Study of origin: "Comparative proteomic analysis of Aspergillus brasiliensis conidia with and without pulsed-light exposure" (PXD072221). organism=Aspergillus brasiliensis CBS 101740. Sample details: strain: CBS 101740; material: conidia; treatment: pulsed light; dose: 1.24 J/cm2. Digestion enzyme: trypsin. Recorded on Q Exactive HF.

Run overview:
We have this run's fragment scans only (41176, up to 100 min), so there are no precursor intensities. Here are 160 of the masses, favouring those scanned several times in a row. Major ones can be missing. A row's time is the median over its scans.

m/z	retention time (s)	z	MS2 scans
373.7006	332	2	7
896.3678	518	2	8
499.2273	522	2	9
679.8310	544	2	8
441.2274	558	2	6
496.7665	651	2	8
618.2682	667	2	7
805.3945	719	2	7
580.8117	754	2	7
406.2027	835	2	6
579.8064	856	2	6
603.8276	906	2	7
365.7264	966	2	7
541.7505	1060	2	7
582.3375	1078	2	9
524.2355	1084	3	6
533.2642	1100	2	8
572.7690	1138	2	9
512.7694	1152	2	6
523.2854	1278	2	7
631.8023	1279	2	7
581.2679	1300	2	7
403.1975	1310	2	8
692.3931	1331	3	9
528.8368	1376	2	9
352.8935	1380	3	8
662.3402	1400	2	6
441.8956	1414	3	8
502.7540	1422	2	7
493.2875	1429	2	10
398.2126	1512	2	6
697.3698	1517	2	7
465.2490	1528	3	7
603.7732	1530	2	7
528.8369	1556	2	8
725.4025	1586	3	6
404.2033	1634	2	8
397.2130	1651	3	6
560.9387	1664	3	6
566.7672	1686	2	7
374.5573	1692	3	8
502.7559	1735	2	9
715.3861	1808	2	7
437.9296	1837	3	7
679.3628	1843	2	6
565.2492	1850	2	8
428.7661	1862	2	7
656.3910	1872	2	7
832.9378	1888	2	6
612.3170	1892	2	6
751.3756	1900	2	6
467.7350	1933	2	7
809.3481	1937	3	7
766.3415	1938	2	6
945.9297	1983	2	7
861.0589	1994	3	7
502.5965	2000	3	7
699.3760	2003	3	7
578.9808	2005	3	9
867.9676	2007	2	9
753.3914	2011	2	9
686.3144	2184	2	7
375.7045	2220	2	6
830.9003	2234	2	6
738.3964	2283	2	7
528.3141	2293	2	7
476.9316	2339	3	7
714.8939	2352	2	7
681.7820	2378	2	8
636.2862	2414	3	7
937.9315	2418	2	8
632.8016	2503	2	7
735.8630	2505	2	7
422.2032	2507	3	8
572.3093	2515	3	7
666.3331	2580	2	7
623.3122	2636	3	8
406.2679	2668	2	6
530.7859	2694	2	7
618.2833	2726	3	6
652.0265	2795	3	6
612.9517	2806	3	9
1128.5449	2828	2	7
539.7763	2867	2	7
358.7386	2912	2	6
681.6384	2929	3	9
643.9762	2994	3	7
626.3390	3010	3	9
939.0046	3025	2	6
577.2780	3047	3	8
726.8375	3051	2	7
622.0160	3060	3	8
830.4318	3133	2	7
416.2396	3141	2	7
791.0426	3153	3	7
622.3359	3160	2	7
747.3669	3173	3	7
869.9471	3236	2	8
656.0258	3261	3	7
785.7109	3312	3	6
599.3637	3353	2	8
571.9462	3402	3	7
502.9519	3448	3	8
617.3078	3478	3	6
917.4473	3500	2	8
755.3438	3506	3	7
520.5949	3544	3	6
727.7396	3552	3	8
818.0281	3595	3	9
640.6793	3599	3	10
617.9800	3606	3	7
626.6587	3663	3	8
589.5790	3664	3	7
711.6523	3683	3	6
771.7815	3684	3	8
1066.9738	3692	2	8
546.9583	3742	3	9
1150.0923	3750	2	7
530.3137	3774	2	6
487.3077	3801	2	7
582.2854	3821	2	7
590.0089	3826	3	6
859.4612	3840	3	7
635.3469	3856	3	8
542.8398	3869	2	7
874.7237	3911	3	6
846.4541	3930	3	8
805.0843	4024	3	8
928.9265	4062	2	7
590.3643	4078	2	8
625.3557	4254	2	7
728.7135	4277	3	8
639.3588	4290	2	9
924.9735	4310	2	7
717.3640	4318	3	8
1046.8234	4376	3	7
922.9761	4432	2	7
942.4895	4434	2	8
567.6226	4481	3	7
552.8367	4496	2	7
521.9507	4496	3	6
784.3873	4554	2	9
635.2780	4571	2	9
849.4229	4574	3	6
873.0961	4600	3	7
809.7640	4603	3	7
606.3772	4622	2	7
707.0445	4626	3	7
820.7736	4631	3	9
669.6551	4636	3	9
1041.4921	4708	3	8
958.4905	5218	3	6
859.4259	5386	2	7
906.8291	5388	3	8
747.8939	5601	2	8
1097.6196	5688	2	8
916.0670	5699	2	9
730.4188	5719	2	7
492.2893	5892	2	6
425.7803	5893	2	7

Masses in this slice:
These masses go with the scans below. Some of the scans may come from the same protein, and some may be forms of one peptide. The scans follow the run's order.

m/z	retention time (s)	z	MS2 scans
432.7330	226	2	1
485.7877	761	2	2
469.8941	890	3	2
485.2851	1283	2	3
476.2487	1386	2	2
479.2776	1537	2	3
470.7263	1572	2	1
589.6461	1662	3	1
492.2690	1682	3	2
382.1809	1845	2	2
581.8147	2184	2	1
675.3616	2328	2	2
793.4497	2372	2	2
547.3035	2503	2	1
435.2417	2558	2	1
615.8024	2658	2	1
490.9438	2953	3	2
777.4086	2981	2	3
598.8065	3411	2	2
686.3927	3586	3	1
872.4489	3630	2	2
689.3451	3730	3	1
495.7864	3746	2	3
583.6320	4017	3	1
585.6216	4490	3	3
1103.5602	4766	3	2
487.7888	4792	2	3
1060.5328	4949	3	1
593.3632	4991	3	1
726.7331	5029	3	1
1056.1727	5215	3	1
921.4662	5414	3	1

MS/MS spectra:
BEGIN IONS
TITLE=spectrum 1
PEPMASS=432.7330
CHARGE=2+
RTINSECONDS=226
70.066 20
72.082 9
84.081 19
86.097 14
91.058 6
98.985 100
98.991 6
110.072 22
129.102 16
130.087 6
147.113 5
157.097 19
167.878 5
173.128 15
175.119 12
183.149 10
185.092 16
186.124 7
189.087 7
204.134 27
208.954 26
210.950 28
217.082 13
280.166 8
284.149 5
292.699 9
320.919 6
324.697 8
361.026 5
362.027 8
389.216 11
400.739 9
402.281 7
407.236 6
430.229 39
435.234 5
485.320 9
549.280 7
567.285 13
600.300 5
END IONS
Fragment annotation: 147.113 is y(1), 204.134 is y(2), 430.229 is y(4), 567.285 is y(5), 284.149 is y(5)^2, 389.216 is y(7)^2, 185.092 is b(2), 435.234 is b(4), 129.102 is y(1)-H2O, 130.087 is y(1)-NH3, 186.124 is y(2)-H2O, 549.280 is y(5)-H2O, 280.166 is b(3)-H2O, 157.097 is a(2), 70.066 is immonium P, 84.081 is immonium K-NH3, 86.097 is immonium L/I, 110.072 is immonium H
Call: SPIHPEGK, confident, 99%

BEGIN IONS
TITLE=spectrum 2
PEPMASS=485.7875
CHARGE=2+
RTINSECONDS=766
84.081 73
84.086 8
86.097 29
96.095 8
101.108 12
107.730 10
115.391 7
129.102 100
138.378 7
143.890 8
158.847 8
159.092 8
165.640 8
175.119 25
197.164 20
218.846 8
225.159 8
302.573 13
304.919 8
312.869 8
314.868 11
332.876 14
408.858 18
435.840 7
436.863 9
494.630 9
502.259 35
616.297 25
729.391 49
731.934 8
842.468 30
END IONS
Fragment annotation: 175.119 is y(1), 502.259 is y(4), 616.297 is y(5), 729.391 is y(6), 842.468 is y(7), 225.159 is b(2)-NH3, 101.108 is a(1), 84.081 is immonium K-NH3, 86.097 is immonium L/I
Call: KLLNPTER, confident, 99%

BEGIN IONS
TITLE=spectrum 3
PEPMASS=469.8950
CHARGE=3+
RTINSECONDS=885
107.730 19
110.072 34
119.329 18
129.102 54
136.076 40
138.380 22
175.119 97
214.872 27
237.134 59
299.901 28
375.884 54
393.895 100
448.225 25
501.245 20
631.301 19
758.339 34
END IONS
Fragment annotation: 175.119 is y(1), 501.245 is y(3), 758.339 is y(5), 237.134 is b(2), 448.225 is b(4), 110.072 is immonium H, 136.076 is immonium Y
Call: HVPNTTQEYYR, confident, 98%

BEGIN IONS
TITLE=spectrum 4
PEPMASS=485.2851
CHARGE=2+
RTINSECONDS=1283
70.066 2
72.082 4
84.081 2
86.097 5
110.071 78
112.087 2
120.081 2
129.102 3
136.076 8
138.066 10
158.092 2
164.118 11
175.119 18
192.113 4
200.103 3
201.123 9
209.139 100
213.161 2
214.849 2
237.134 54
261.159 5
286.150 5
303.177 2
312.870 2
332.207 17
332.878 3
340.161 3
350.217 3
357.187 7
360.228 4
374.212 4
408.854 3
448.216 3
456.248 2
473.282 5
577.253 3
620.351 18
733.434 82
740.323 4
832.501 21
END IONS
Fragment annotation: 175.119 is y(1), 303.177 is y(2), 374.212 is y(3), 473.282 is y(4), 620.351 is y(5), 733.434 is y(6), 832.501 is y(7), 237.134 is b(2), 350.217 is b(3), 158.092 is y(1)-NH3, 286.150 is y(2)-NH3, 357.187 is y(3)-NH3, 332.207 is b(3)-H2O, 209.139 is a(2), 200.103 is int AQ, 213.161 is int VL, 261.159 is int LF, 360.228 is int VLF, 72.082 is immonium V, 86.097 is immonium L/I, 110.071 is immonium H, 112.087 is immonium R-NH3, 120.081 is immonium F
Call: HVLFVAQR, confident, 99%

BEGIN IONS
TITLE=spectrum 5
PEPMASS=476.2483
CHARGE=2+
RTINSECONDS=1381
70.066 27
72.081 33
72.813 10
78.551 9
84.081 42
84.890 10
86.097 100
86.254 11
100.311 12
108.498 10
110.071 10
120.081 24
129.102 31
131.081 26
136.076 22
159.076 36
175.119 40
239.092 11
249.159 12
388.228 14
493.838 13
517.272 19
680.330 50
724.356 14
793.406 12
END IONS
Fragment annotation: 175.119 is y(1), 388.228 is y(3), 517.272 is y(4), 680.330 is y(5), 793.406 is y(6), 159.076 is b(2), 131.081 is a(2), 72.081 is immonium V, 86.097 is immonium L/I, 136.076 is immonium Y
Call: SALYENVR, confident, 99%

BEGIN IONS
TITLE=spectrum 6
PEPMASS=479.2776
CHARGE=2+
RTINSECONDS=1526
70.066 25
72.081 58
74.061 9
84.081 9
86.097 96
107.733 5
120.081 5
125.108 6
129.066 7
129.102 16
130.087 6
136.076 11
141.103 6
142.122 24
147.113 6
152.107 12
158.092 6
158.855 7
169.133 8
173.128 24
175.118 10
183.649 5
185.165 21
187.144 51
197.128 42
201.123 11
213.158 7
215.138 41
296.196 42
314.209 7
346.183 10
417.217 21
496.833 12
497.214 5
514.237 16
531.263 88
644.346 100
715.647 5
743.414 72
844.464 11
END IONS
Fragment annotation: 175.118 is y(1), 346.183 is y(3), 417.217 is y(4), 531.263 is y(5), 644.346 is y(6), 743.414 is y(7), 844.464 is y(8), 215.138 is b(2), 314.209 is b(3), 158.092 is y(1)-NH3, 514.237 is y(5)-NH3, 197.128 is b(2)-H2O, 296.196 is b(3)-H2O, 187.144 is a(2), 173.128 is int TV-CO, 185.165 is int VL-CO, 201.123 is int TV, 213.158 is int VL, 72.081 is immonium V, 74.061 is immonium T, 86.097 is immonium L/I
Call: LTVLNANGR, confident, 99%

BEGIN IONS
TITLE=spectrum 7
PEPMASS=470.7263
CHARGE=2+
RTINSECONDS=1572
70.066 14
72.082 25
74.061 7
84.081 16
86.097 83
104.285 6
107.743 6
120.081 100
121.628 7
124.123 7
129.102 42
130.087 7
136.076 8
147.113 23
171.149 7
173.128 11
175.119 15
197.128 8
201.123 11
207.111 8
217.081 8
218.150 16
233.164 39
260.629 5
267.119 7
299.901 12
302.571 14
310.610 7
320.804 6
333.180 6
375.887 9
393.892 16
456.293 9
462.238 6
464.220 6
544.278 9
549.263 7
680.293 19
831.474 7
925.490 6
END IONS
Fragment annotation: 147.113 is y(1), 218.150 is y(2), 333.180 is y(3), 464.220 is y(4), 680.293 is y(6), 129.102 is y(1)-H2O, 130.087 is y(1)-NH3, 201.123 is y(2)-NH3, 233.164 is a(2), 217.081 is int SE, 84.081 is immonium K-NH3, 86.097 is immonium L/I, 120.081 is immonium F
Call: FISEMDAK, confident, 99%

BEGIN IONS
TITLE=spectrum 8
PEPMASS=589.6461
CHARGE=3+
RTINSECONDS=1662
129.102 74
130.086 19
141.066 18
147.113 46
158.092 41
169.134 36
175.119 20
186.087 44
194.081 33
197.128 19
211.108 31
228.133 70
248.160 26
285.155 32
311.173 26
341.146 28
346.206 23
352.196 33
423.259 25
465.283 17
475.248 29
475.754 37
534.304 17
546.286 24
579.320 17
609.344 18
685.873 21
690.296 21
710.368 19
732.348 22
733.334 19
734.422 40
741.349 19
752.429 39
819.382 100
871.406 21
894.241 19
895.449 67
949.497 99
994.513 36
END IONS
Fragment annotation: 147.113 is y(1), 346.206 is y(3), 475.248 is y(4), 546.286 is y(5), 732.348 is y(7), 819.382 is y(8), 352.196 is b(3), 465.283 is b(4), 752.429 is b(7), 129.102 is y(1)-H2O, 130.086 is y(1)-NH3, 197.128 is b(2)-H2O, 534.304 is b(5)-H2O, 734.422 is b(7)-H2O
Call: ITHISVTPVSGEAEAQK, confident, 99%
Looks chimeric with: NAVGQTFVDTK (2+, m/z 590.30): 186.087 is b(2), 248.160 is y(2), 285.155 is b(3), 710.368 is y(6), 895.449 is y(8), 994.513 is y(9)

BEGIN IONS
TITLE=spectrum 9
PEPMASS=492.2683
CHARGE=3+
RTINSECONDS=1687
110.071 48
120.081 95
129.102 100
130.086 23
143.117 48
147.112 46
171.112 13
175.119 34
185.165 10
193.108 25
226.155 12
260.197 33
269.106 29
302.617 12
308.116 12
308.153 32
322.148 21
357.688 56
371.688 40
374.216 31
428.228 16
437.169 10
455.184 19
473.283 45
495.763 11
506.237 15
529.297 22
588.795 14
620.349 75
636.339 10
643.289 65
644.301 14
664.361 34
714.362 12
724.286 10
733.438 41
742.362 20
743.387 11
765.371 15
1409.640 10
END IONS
Relative to scan 4, this peptide measures about 505.23 Da heavier. Recurring here: that scan's y(1), y(3), y(4), y(5) and y(6). Shifted by that mass: that scan's b(2) to 742.362 (b(6) here).
Fragment annotation: 175.119 is y(1), 374.216 is y(3), 473.283 is y(4), 620.349 is y(5), 733.438 is y(6), 664.361 is y(11)^2, 506.237 is b(4), 643.289 is b(5), 322.148 is b(5)^2, 742.362 is b(6), 371.688 is b(6)^2, 428.228 is b(7)^2, 143.117 is int VA-CO, 171.112 is int VA, 110.071 is immonium H, 120.081 is immonium F
Call: FSDRHVLFVAQR, confident, 99%

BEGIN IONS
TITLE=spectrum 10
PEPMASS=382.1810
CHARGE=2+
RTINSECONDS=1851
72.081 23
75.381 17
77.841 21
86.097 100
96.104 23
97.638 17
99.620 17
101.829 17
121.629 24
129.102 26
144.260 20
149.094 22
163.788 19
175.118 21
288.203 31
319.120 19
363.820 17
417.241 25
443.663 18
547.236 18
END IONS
Fragment annotation: no assignments
Call: unidentified

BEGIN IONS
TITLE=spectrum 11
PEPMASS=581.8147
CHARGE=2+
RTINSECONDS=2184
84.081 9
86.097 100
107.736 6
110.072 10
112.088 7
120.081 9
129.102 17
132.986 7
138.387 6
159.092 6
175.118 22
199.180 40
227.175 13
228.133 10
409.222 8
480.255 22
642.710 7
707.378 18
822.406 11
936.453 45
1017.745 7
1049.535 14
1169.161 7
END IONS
Fragment annotation: 175.118 is y(1), 409.222 is y(3), 480.255 is y(4), 707.378 is y(6), 822.406 is y(7), 936.453 is y(8), 1049.535 is y(9), 227.175 is b(2), 199.180 is a(2), 228.133 is int LN, 86.097 is immonium L/I, 112.088 is immonium R-NH3
Call: ILNDNIAYAR, confident, 99%

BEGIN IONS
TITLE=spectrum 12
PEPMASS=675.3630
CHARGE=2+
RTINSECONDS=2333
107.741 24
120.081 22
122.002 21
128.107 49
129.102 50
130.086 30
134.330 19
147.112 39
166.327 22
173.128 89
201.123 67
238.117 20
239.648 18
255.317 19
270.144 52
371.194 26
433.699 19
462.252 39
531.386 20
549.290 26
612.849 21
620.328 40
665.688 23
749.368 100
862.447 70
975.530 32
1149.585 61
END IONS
Fragment annotation: 147.112 is y(1), 462.252 is y(4), 549.290 is y(5), 620.328 is y(6), 749.368 is y(7), 862.447 is y(8), 975.530 is y(9), 1149.585 is y(11), 201.123 is b(2), 129.102 is y(1)-H2O, 130.086 is y(1)-NH3, 270.144 is b(3)-H2O, 173.128 is a(2)
Call: VTSSLLEASSVEK, confident, 99%

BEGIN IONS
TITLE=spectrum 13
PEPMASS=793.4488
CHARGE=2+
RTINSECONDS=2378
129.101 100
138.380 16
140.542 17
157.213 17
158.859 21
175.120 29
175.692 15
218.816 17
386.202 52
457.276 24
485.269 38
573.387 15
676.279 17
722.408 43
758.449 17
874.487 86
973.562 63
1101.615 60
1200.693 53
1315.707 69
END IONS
Fragment annotation: 175.120 is y(1), 874.487 is y(8), 973.562 is y(9), 1101.615 is y(10), 1200.693 is y(11), 1315.707 is y(12), 722.408 is y(13)^2, 386.202 is b(4), 485.269 is b(5), 457.276 is a(5)
Call: AAKDVQVETVTGVLR, confident, 99%

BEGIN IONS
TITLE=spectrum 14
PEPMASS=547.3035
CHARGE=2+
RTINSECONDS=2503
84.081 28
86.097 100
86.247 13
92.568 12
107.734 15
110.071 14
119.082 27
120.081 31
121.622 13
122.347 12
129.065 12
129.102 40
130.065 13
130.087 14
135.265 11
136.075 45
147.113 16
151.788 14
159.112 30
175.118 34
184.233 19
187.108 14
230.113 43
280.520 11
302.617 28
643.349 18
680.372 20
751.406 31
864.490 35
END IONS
Fragment annotation: 175.118 is y(1), 680.372 is y(6), 751.406 is y(7), 864.490 is y(8), 230.113 is b(2), 129.065 is int AG, 86.097 is immonium L/I, 136.075 is immonium Y
Call: TQLAGYLTAR, fairly confident, 90%

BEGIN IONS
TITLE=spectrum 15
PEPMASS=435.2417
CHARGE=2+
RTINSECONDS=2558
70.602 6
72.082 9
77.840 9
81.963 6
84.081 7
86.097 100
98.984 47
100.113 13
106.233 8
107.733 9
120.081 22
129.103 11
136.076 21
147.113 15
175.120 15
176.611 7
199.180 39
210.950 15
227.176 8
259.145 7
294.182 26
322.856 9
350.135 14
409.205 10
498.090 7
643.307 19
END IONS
Fragment annotation: no assignments
Call: not identified

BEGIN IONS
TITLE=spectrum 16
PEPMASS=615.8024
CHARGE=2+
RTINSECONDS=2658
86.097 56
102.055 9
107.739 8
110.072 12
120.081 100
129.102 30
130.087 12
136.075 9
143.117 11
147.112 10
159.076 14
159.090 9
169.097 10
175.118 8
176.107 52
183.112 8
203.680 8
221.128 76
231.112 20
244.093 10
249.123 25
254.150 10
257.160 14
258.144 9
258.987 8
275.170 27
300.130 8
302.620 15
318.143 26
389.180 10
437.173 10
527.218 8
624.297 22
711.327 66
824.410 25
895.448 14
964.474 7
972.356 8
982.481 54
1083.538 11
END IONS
Fragment annotation: 147.112 is y(1), 275.170 is y(2), 624.297 is y(5), 711.327 is y(6), 824.410 is y(7), 895.448 is y(8), 982.481 is y(9), 249.123 is b(2), 129.102 is y(1)-H2O, 130.087 is y(1)-NH3, 257.160 is y(2)-H2O, 258.144 is y(2)-NH3, 964.474 is y(9)-H2O, 231.112 is b(2)-H2O, 318.143 is b(3)-H2O, 389.180 is b(4)-H2O, 221.128 is a(2), 159.076 is int SA, 244.093 is int DQ, 86.097 is immonium L/I, 120.081 is immonium F
Call: FTSALSSFDQK, confident, 99%

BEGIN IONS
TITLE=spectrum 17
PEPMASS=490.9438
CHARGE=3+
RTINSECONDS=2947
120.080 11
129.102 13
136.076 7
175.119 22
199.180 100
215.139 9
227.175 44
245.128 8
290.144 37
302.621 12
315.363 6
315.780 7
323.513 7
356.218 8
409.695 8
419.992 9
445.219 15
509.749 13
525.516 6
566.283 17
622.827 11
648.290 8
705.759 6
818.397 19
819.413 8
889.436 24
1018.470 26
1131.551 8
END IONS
Fragment annotation: 175.119 is y(1), 290.144 is y(2), 648.290 is y(5), 818.397 is y(7), 889.436 is y(8), 445.219 is y(8)^2, 1018.470 is y(9), 509.749 is y(9)^2, 1131.551 is y(10), 566.283 is y(10)^2, 622.827 is y(11)^2, 227.175 is b(2), 199.180 is a(2), 356.218 is int LIE
Call: ILLIEAGIDKDDR, confident, 99%

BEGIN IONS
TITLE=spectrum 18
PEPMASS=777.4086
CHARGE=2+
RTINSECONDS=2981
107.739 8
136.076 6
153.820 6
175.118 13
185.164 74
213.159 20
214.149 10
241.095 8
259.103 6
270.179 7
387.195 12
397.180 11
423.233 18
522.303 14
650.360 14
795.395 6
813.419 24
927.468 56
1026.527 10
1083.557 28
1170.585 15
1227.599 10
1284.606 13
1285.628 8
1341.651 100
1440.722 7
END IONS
Fragment annotation: 175.118 is y(1), 423.233 is y(3), 522.303 is y(4), 650.360 is y(5), 813.419 is y(6), 927.468 is y(7), 1026.527 is y(8), 1083.557 is y(9), 1170.585 is y(10), 1227.599 is y(11), 1341.651 is y(13), 1440.722 is y(14), 213.159 is b(2), 270.179 is b(3), 185.164 is a(2), 259.103 is int GGGS, 136.076 is immonium Y
Call: IVGGGSGVNYQVFTR, confident, 99%

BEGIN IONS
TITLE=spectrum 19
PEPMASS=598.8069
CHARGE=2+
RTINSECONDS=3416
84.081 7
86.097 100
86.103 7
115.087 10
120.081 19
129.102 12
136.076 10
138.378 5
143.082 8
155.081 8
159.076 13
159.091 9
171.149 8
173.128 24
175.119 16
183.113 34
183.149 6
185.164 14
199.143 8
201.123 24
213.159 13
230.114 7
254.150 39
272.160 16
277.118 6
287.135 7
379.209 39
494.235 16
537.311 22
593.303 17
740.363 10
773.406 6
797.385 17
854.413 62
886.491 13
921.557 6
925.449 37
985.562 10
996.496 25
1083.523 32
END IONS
Fragment annotation: 175.119 is y(1), 379.209 is y(3), 494.235 is y(4), 593.303 is y(5), 740.363 is y(6), 797.385 is y(7), 854.413 is y(8), 925.449 is y(9), 996.496 is y(10), 1083.523 is y(11), 201.123 is b(2), 272.160 is b(3), 183.113 is b(2)-H2O, 254.150 is b(3)-H2O, 173.128 is a(2), 115.087 is int AA-CO, 143.082 is int AA, 159.076 is int SA, 230.114 is int SAA, 287.135 is int SAAG, 86.097 is immonium L/I, 120.081 is immonium F
Call: ISAAGGFVDFGR, confident, 99%

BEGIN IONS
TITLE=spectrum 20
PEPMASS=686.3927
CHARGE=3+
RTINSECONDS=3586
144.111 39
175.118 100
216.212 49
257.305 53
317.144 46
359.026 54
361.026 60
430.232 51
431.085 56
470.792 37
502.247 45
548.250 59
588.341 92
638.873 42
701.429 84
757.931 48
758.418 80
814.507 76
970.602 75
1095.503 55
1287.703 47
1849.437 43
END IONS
Fragment annotation: 175.118 is y(1), 588.341 is y(5), 701.429 is y(6), 814.507 is y(7), 970.602 is y(9), 1287.703 is y(12), 757.931 is y(15)^2, 430.232 is b(5), 317.144 is int GSTA
Call: LGSTAIGVATSEGVILGVEKR, fairly confident, 90%

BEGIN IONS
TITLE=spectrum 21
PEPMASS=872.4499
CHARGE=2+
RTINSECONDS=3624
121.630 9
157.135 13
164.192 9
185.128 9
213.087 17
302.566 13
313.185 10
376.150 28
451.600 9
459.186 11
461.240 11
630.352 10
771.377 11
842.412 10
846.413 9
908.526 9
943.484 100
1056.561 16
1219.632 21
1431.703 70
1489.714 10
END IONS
Fragment annotation: 630.352 is y(5), 943.484 is y(8), 1056.561 is y(9), 1219.632 is y(10), 1431.703 is y(12), 185.128 is b(2), 313.185 is b(3), 771.377 is y(13)-H2O^2, 157.135 is a(2), 213.087 is int PD, 376.150 is int PDY
Call: IAQPDYLPTDQDVLR, fairly confident, 90%

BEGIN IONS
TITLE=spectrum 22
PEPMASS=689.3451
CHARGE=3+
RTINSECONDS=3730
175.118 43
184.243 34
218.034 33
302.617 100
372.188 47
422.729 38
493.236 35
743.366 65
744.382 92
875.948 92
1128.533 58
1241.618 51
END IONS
Fragment annotation: 175.118 is y(1), 743.366 is y(7), 372.188 is y(7)^2, 1128.533 is y(10), 1241.618 is y(11), 875.948 is y(16)^2
Call: DSIPANNLLHTFPEGDVAR, fairly confident, 90%

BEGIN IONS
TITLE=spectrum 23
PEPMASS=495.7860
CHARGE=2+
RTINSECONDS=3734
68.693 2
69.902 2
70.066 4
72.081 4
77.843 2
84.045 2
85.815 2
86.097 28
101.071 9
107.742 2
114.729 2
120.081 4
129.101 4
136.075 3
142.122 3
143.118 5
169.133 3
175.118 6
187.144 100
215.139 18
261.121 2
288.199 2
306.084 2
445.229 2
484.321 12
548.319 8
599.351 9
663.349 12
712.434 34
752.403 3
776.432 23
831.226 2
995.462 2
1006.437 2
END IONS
Fragment annotation: 175.118 is y(1), 288.199 is y(2), 548.319 is y(4), 663.349 is y(5), 776.432 is y(6), 215.139 is b(2), 484.321 is y(4)-CH4SO, 599.351 is y(5)-CH4SO, 712.434 is y(6)-CH4SO, 187.144 is a(2), 86.097 is immonium L/I
Call: TILDLM(ox)LR, confident, 99%

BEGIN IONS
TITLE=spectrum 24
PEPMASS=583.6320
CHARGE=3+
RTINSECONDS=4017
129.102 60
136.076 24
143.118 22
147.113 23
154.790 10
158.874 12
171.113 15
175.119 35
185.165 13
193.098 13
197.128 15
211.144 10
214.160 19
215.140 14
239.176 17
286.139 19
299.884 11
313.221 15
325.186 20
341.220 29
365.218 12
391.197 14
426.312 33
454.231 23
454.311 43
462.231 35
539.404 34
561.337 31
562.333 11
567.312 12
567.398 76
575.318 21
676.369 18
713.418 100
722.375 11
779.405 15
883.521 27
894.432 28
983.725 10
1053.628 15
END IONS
Fragment annotation: 175.119 is y(1), 391.197 is y(3), 462.231 is y(4), 575.318 is y(5), 779.405 is y(7), 894.432 is y(8), 286.139 is b(3)
Call: GDIEQALKDGFLATDR, confident, 99%
Looks chimeric with: RIAIIIGDGYDPVAFK (3+, m/z 583.33): 147.113 is y(1), 365.218 is y(3), 454.311 is b(4), 561.337 is y(5), 567.398 is b(5), 676.369 is y(6)

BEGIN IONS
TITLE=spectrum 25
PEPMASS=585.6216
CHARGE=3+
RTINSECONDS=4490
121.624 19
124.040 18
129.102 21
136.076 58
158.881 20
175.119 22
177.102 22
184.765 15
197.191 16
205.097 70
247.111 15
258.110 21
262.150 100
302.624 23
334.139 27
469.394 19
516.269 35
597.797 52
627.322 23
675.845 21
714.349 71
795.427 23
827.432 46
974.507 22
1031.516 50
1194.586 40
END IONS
Fragment annotation: 175.119 is y(1), 262.150 is y(2), 627.322 is y(5), 714.349 is y(6), 827.432 is y(7), 974.507 is y(8), 1031.516 is y(9), 516.269 is y(9)^2, 1194.586 is y(10), 597.797 is y(10)^2, 675.845 is y(12)^2, 205.097 is b(2), 334.139 is b(3), 177.102 is a(2), 258.110 is int GEA, 136.076 is immonium Y
Call: FGEAGVYGFLSHLDSR, confident, 99%

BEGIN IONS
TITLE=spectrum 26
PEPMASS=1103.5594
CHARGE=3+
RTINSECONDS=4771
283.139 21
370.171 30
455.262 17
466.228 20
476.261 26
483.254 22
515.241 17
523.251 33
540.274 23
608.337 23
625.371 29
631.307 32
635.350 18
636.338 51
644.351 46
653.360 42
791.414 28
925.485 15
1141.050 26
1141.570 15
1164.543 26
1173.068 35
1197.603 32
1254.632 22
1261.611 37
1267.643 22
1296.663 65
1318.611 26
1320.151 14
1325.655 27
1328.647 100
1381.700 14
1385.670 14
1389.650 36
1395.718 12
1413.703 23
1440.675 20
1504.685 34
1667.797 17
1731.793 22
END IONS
Fragment annotation: 476.261 is y(4), 644.351 is y(6), 791.414 is y(7), 1164.543 is y(10), 1261.611 is y(11), 631.307 is y(11)^2, 1318.611 is y(12), 1389.650 is y(13), 1504.685 is y(14), 1731.793 is y(16), 1173.068 is y(22)^2, 1328.647 is y(25)^2, 1413.703 is y(27)^2, 370.171 is b(4), 483.254 is b(5), 540.274 is b(6), 653.360 is b(7), 1381.700 is b(27)^2, 1197.603 is y(11)-CH4SO, 1325.655 is y(13)-CH4SO, 1440.675 is y(14)-CH4SO, 1320.151 is y(25)-NH3^2, 466.228 is b(5)-NH3, 523.251 is b(6)-NH3, 635.350 is b(7)-H2O, 636.338 is b(7)-NH3, 455.262 is a(5), 283.139 is int PAN, 515.241 is int PSSDK
Call: SPANLGLPTLPSSDKVNIDAGPPM(ox)EFPAPFGR, fairly confident, 90%

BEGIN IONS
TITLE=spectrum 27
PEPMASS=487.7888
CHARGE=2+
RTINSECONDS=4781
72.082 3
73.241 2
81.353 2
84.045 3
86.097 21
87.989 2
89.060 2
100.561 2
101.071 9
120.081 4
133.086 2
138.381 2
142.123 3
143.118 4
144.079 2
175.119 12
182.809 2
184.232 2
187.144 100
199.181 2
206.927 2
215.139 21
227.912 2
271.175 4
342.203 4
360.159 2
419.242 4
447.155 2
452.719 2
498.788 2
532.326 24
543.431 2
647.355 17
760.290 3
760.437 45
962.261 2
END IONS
Against scan 23, the neutral mass is about 15.99 Da lighter. The peaks in common include that scan's b(2) and y(1). Shifted by that mass: scan 23's y(4) to 532.326, y(5) to 647.355, y(6) to 760.437.
Fragment annotation: 175.119 is y(1), 419.242 is y(3), 532.326 is y(4), 647.355 is y(5), 760.437 is y(6), 215.139 is b(2), 271.175 is y(2)-NH3, 187.144 is a(2), 342.203 is int ILD, 360.159 is int DLM, 86.097 is immonium L/I
Call: TILDLMLR, confident, 99%

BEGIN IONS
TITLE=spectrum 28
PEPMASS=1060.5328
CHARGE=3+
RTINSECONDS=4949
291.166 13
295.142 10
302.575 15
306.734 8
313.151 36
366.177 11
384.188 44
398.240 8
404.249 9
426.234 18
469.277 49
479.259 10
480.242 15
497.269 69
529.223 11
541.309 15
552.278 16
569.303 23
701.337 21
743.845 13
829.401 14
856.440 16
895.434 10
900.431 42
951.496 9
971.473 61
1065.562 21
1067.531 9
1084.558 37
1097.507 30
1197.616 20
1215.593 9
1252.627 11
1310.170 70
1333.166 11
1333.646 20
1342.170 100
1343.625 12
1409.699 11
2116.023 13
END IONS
Fragment annotation: 291.166 is y(3), 404.249 is y(4), 541.309 is y(5), 701.337 is y(6), 829.401 is y(7), 900.431 is y(8), 971.473 is y(9), 1084.558 is y(10), 1342.170 is y(24)^2, 384.188 is b(4), 497.269 is b(5), 1065.562 is b(10), 1067.531 is y(10)-NH3, 1310.170 is y(24)-CH4SO^2, 1333.166 is y(24)-H2O^2, 1333.646 is y(24)-NH3^2, 366.177 is b(4)-H2O, 479.259 is b(5)-H2O, 480.242 is b(5)-NH3, 469.277 is a(5), 295.142 is int PSQ-H2O, 313.151 is int PSQ, 426.234 is int PSQL, 529.223 is int PTSQD, 569.303 is int PPIFN
Call: APSQLPPIFNPTSQDIEM(ox)LLAAQC(cam)HLGSK, fairly confident, 90%

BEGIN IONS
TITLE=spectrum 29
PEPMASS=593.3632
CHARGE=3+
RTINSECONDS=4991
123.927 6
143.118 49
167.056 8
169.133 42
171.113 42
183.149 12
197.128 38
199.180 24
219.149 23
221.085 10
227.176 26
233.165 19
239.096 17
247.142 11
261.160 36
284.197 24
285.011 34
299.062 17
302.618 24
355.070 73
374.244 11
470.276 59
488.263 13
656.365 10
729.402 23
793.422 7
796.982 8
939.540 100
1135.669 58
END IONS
Fragment annotation: 488.263 is y(4), 729.402 is y(6), 939.540 is y(8), 470.276 is y(8)^2, 1135.669 is y(10), 171.113 is b(2), 284.197 is b(3), 143.118 is a(2), 169.133 is int VP-CO, 197.128 is int VP, 199.180 is int II-CO, 219.149 is int FV-CO, 227.176 is int II, 233.165 is int IF-CO, 247.142 is int FV, 261.160 is int IF, 374.244 is int IIF
Call: AVIIFVPVPLLQGFHK, fairly confident, 90%

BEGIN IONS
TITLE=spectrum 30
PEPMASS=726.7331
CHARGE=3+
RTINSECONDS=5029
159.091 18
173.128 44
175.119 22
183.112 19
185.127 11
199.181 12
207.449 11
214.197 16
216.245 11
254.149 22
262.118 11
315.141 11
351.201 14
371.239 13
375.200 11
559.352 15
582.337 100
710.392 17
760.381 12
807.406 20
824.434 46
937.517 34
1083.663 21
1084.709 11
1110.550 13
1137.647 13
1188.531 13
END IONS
Fragment annotation: 175.119 is y(1), 371.239 is y(3), 582.337 is y(5), 710.392 is y(6), 824.434 is y(7), 937.517 is y(8), 1137.647 is y(10), 185.127 is b(2), 760.381 is b(6), 807.406 is y(7)-NH3, 262.118 is int NF, 159.091 is immonium W
Call: LAWQNFPALSILNQPNPVR, confident, 99%

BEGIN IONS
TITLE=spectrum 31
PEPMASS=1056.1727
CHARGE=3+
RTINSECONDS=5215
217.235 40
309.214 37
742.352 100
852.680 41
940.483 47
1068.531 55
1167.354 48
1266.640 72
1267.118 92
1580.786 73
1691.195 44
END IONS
Fragment annotation: 742.352 is y(6), 940.483 is y(8), 1068.531 is y(9), 1580.786 is y(14), 1266.640 is y(22)^2
Call: SM(ox)GTEISQEDLEHIQALAEQVVGFAEYR, tentative, 60%

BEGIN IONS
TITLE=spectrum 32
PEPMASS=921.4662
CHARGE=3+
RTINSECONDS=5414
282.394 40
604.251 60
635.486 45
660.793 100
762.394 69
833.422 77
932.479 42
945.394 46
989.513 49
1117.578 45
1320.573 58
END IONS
Fragment annotation: 762.394 is y(7), 833.422 is y(8), 989.513 is y(10), 1117.578 is y(12), 945.394 is b(8), 604.251 is b(10)^2, 1320.573 is b(11), 660.793 is b(11)^2
Call: M(ox)HTTTEEVFDIIIVGAGVAGC(cam)VLASR, fairly confident, 90%

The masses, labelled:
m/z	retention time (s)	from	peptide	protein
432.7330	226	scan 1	SPIHPEGK	ATP citrate synthase (A0A1L9V0K1)
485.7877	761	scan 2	KLLNPTER	Glucose-methanol-choline oxidoreductase N-terminal domain-containing protein (A0A1L9U9G4)
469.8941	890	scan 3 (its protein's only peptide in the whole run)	HVPNTTQEYYR	Opsin (A0A1L9U483) (rests on one peptide)
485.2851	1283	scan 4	HVLFVAQR	40S ribosomal protein S7 (A0A1L9UWV4)
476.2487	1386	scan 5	SALYENVR	Glucose-methanol-choline oxidoreductase N-terminal domain-containing protein (A0A1L9U9G4)
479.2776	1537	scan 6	LTVLNANGR	ATP citrate synthase (A0A1L9V0K1)
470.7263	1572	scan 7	FISEMDAK	ATP citrate synthase (A0A1L9V0K1)
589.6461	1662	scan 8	ITHISVTPVSGEAEAQK	RRM domain-containing protein (A0A1L9UJI4)
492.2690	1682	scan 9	FSDRHVLFVAQR	40S ribosomal protein S7 (A0A1L9UWV4)
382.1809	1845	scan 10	unknown	-
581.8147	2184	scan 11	ILNDNIAYAR	Nucleolar protein 58 (A0A1L9UW21)
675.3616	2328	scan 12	VTSSLLEASSVEK	Proteasome subunit alpha type (A0A1L9UXY0)
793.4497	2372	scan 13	AAKDVQVETVTGVLR	ATP citrate synthase (A0A1L9V0K1)
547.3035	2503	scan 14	TQLAGYLTAR	Nucleolar protein 58 (A0A1L9UW21)
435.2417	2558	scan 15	unknown	-
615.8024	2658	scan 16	FTSALSSFDQK	RRM domain-containing protein (A0A1L9UJI4)
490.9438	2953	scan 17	ILLIEAGIDKDDR	Glucose-methanol-choline oxidoreductase N-terminal domain-containing protein (A0A1L9U9G4)
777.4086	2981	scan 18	IVGGGSGVNYQVFTR	Glucose-methanol-choline oxidoreductase N-terminal domain-containing protein (A0A1L9U9G4)
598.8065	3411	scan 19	ISAAGGFVDFGR	Protein phosphatase 2C homolog 2 (A0A1L9UQQ7)
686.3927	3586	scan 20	LGSTAIGVATSEGVILGVEKR	Proteasome subunit alpha type (A0A1L9UXY0)
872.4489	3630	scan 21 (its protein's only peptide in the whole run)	IAQPDYLPTDQDVLR	Guanine nucleotide-binding protein subunit alpha (A0A1L9UPM5) (rests on one peptide)
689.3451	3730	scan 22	DSIPANNLLHTFPEGDVAR	Uncharacterized protein (A0A1L9UED0)
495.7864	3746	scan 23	TILDLM(ox)LR	ATP citrate synthase (A0A1L9V0K1)
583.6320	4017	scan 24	GDIEQALKDGFLATDR	Protein phosphatase 2C homolog 2 (A0A1L9UQQ7)
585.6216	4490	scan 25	FGEAGVYGFLSHLDSR	Stress response protein Rds1 (A0A1L9V084)
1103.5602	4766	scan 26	SPANLGLPTLPSSDKVNIDAGPPM(ox)EFPAPFGR	ATP citrate synthase (A0A1L9V0K1)
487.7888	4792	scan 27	TILDLMLR	ATP citrate synthase (A0A1L9V0K1)
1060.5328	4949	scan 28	APSQLPPIFNPTSQDIEM(ox)LLAAQC(cam)HLGSK	RPS0
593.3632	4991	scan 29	AVIIFVPVPLLQGFHK	40S ribosomal protein S7 (A0A1L9UWV4)
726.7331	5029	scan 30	LAWQNFPALSILNQPNPVR	Stress response protein Rds1 (A0A1L9V084)
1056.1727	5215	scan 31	SM(ox)GTEISQEDLEHIQALAEQVVGFAEYR (uncertain)	Nucleolar protein 58 (A0A1L9UW21), if the peptide is right
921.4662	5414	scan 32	M(ox)HTTTEEVFDIIIVGAGVAGC(cam)VLASR	Glucose-methanol-choline oxidoreductase N-terminal domain-containing protein (A0A1L9U9G4)

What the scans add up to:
- Scans 1, 6, 7, 13, 23, 26 and 27: 6 peptides of ATP citrate synthase (ASPBRDRAFT_113999, A0A1L9V0K1). These scans cover residues 108-122, 265-296, 304-311, 318-326 and 374-389 of its 485 residues.
- Scans 2, 5, 17, 18 and 32: 5 peptides of Glucose-methanol-choline oxidoreductase N-terminal domain-containing protein (ASPBRDRAFT_134278, A0A1L9U9G4). These scans cover residues 1-26, 36-48, 88-102, 364-371 and 449-456 of its 560 residues.
- Scans 4, 9 and 29: 3 peptides of 40S ribosomal protein S7 (ASPBRDRAFT_38579, A0A1L9UWV4). These scans cover residues 61-76 and 89-100 of its 201 residues.
- Scans 8 and 16: 2 peptides of RRM domain-containing protein (ASPBRDRAFT_43218, A0A1L9UJI4). These scans cover residues 31-47 and 147-157 of its 257 residues.
- Scans 11 and 14: 2 peptides of Nucleolar protein 58 (ASPBRDRAFT_116204, A0A1L9UW21). These scans cover residues 200-209 and 272-281 of its 581 residues. Scan 31 may belong here too.
- Scans 12 and 20: 2 peptides of Proteasome subunit alpha type (ASPBRDRAFT_38869, A0A1L9UXY0). These scans cover residues 33-66 of its 246 residues.
- Scans 19 and 24: 2 peptides of Protein phosphatase 2C homolog 2 (ASPBRDRAFT_29204, A0A1L9UQQ7). These scans cover residues 71-86 and 157-168 of its 403 residues.
- Scans 25 and 30: 2 peptides of Stress response protein Rds1 (ASPBRDRAFT_237071, A0A1L9V084). These scans cover residues 246-261 and 321-339 of its 500 residues.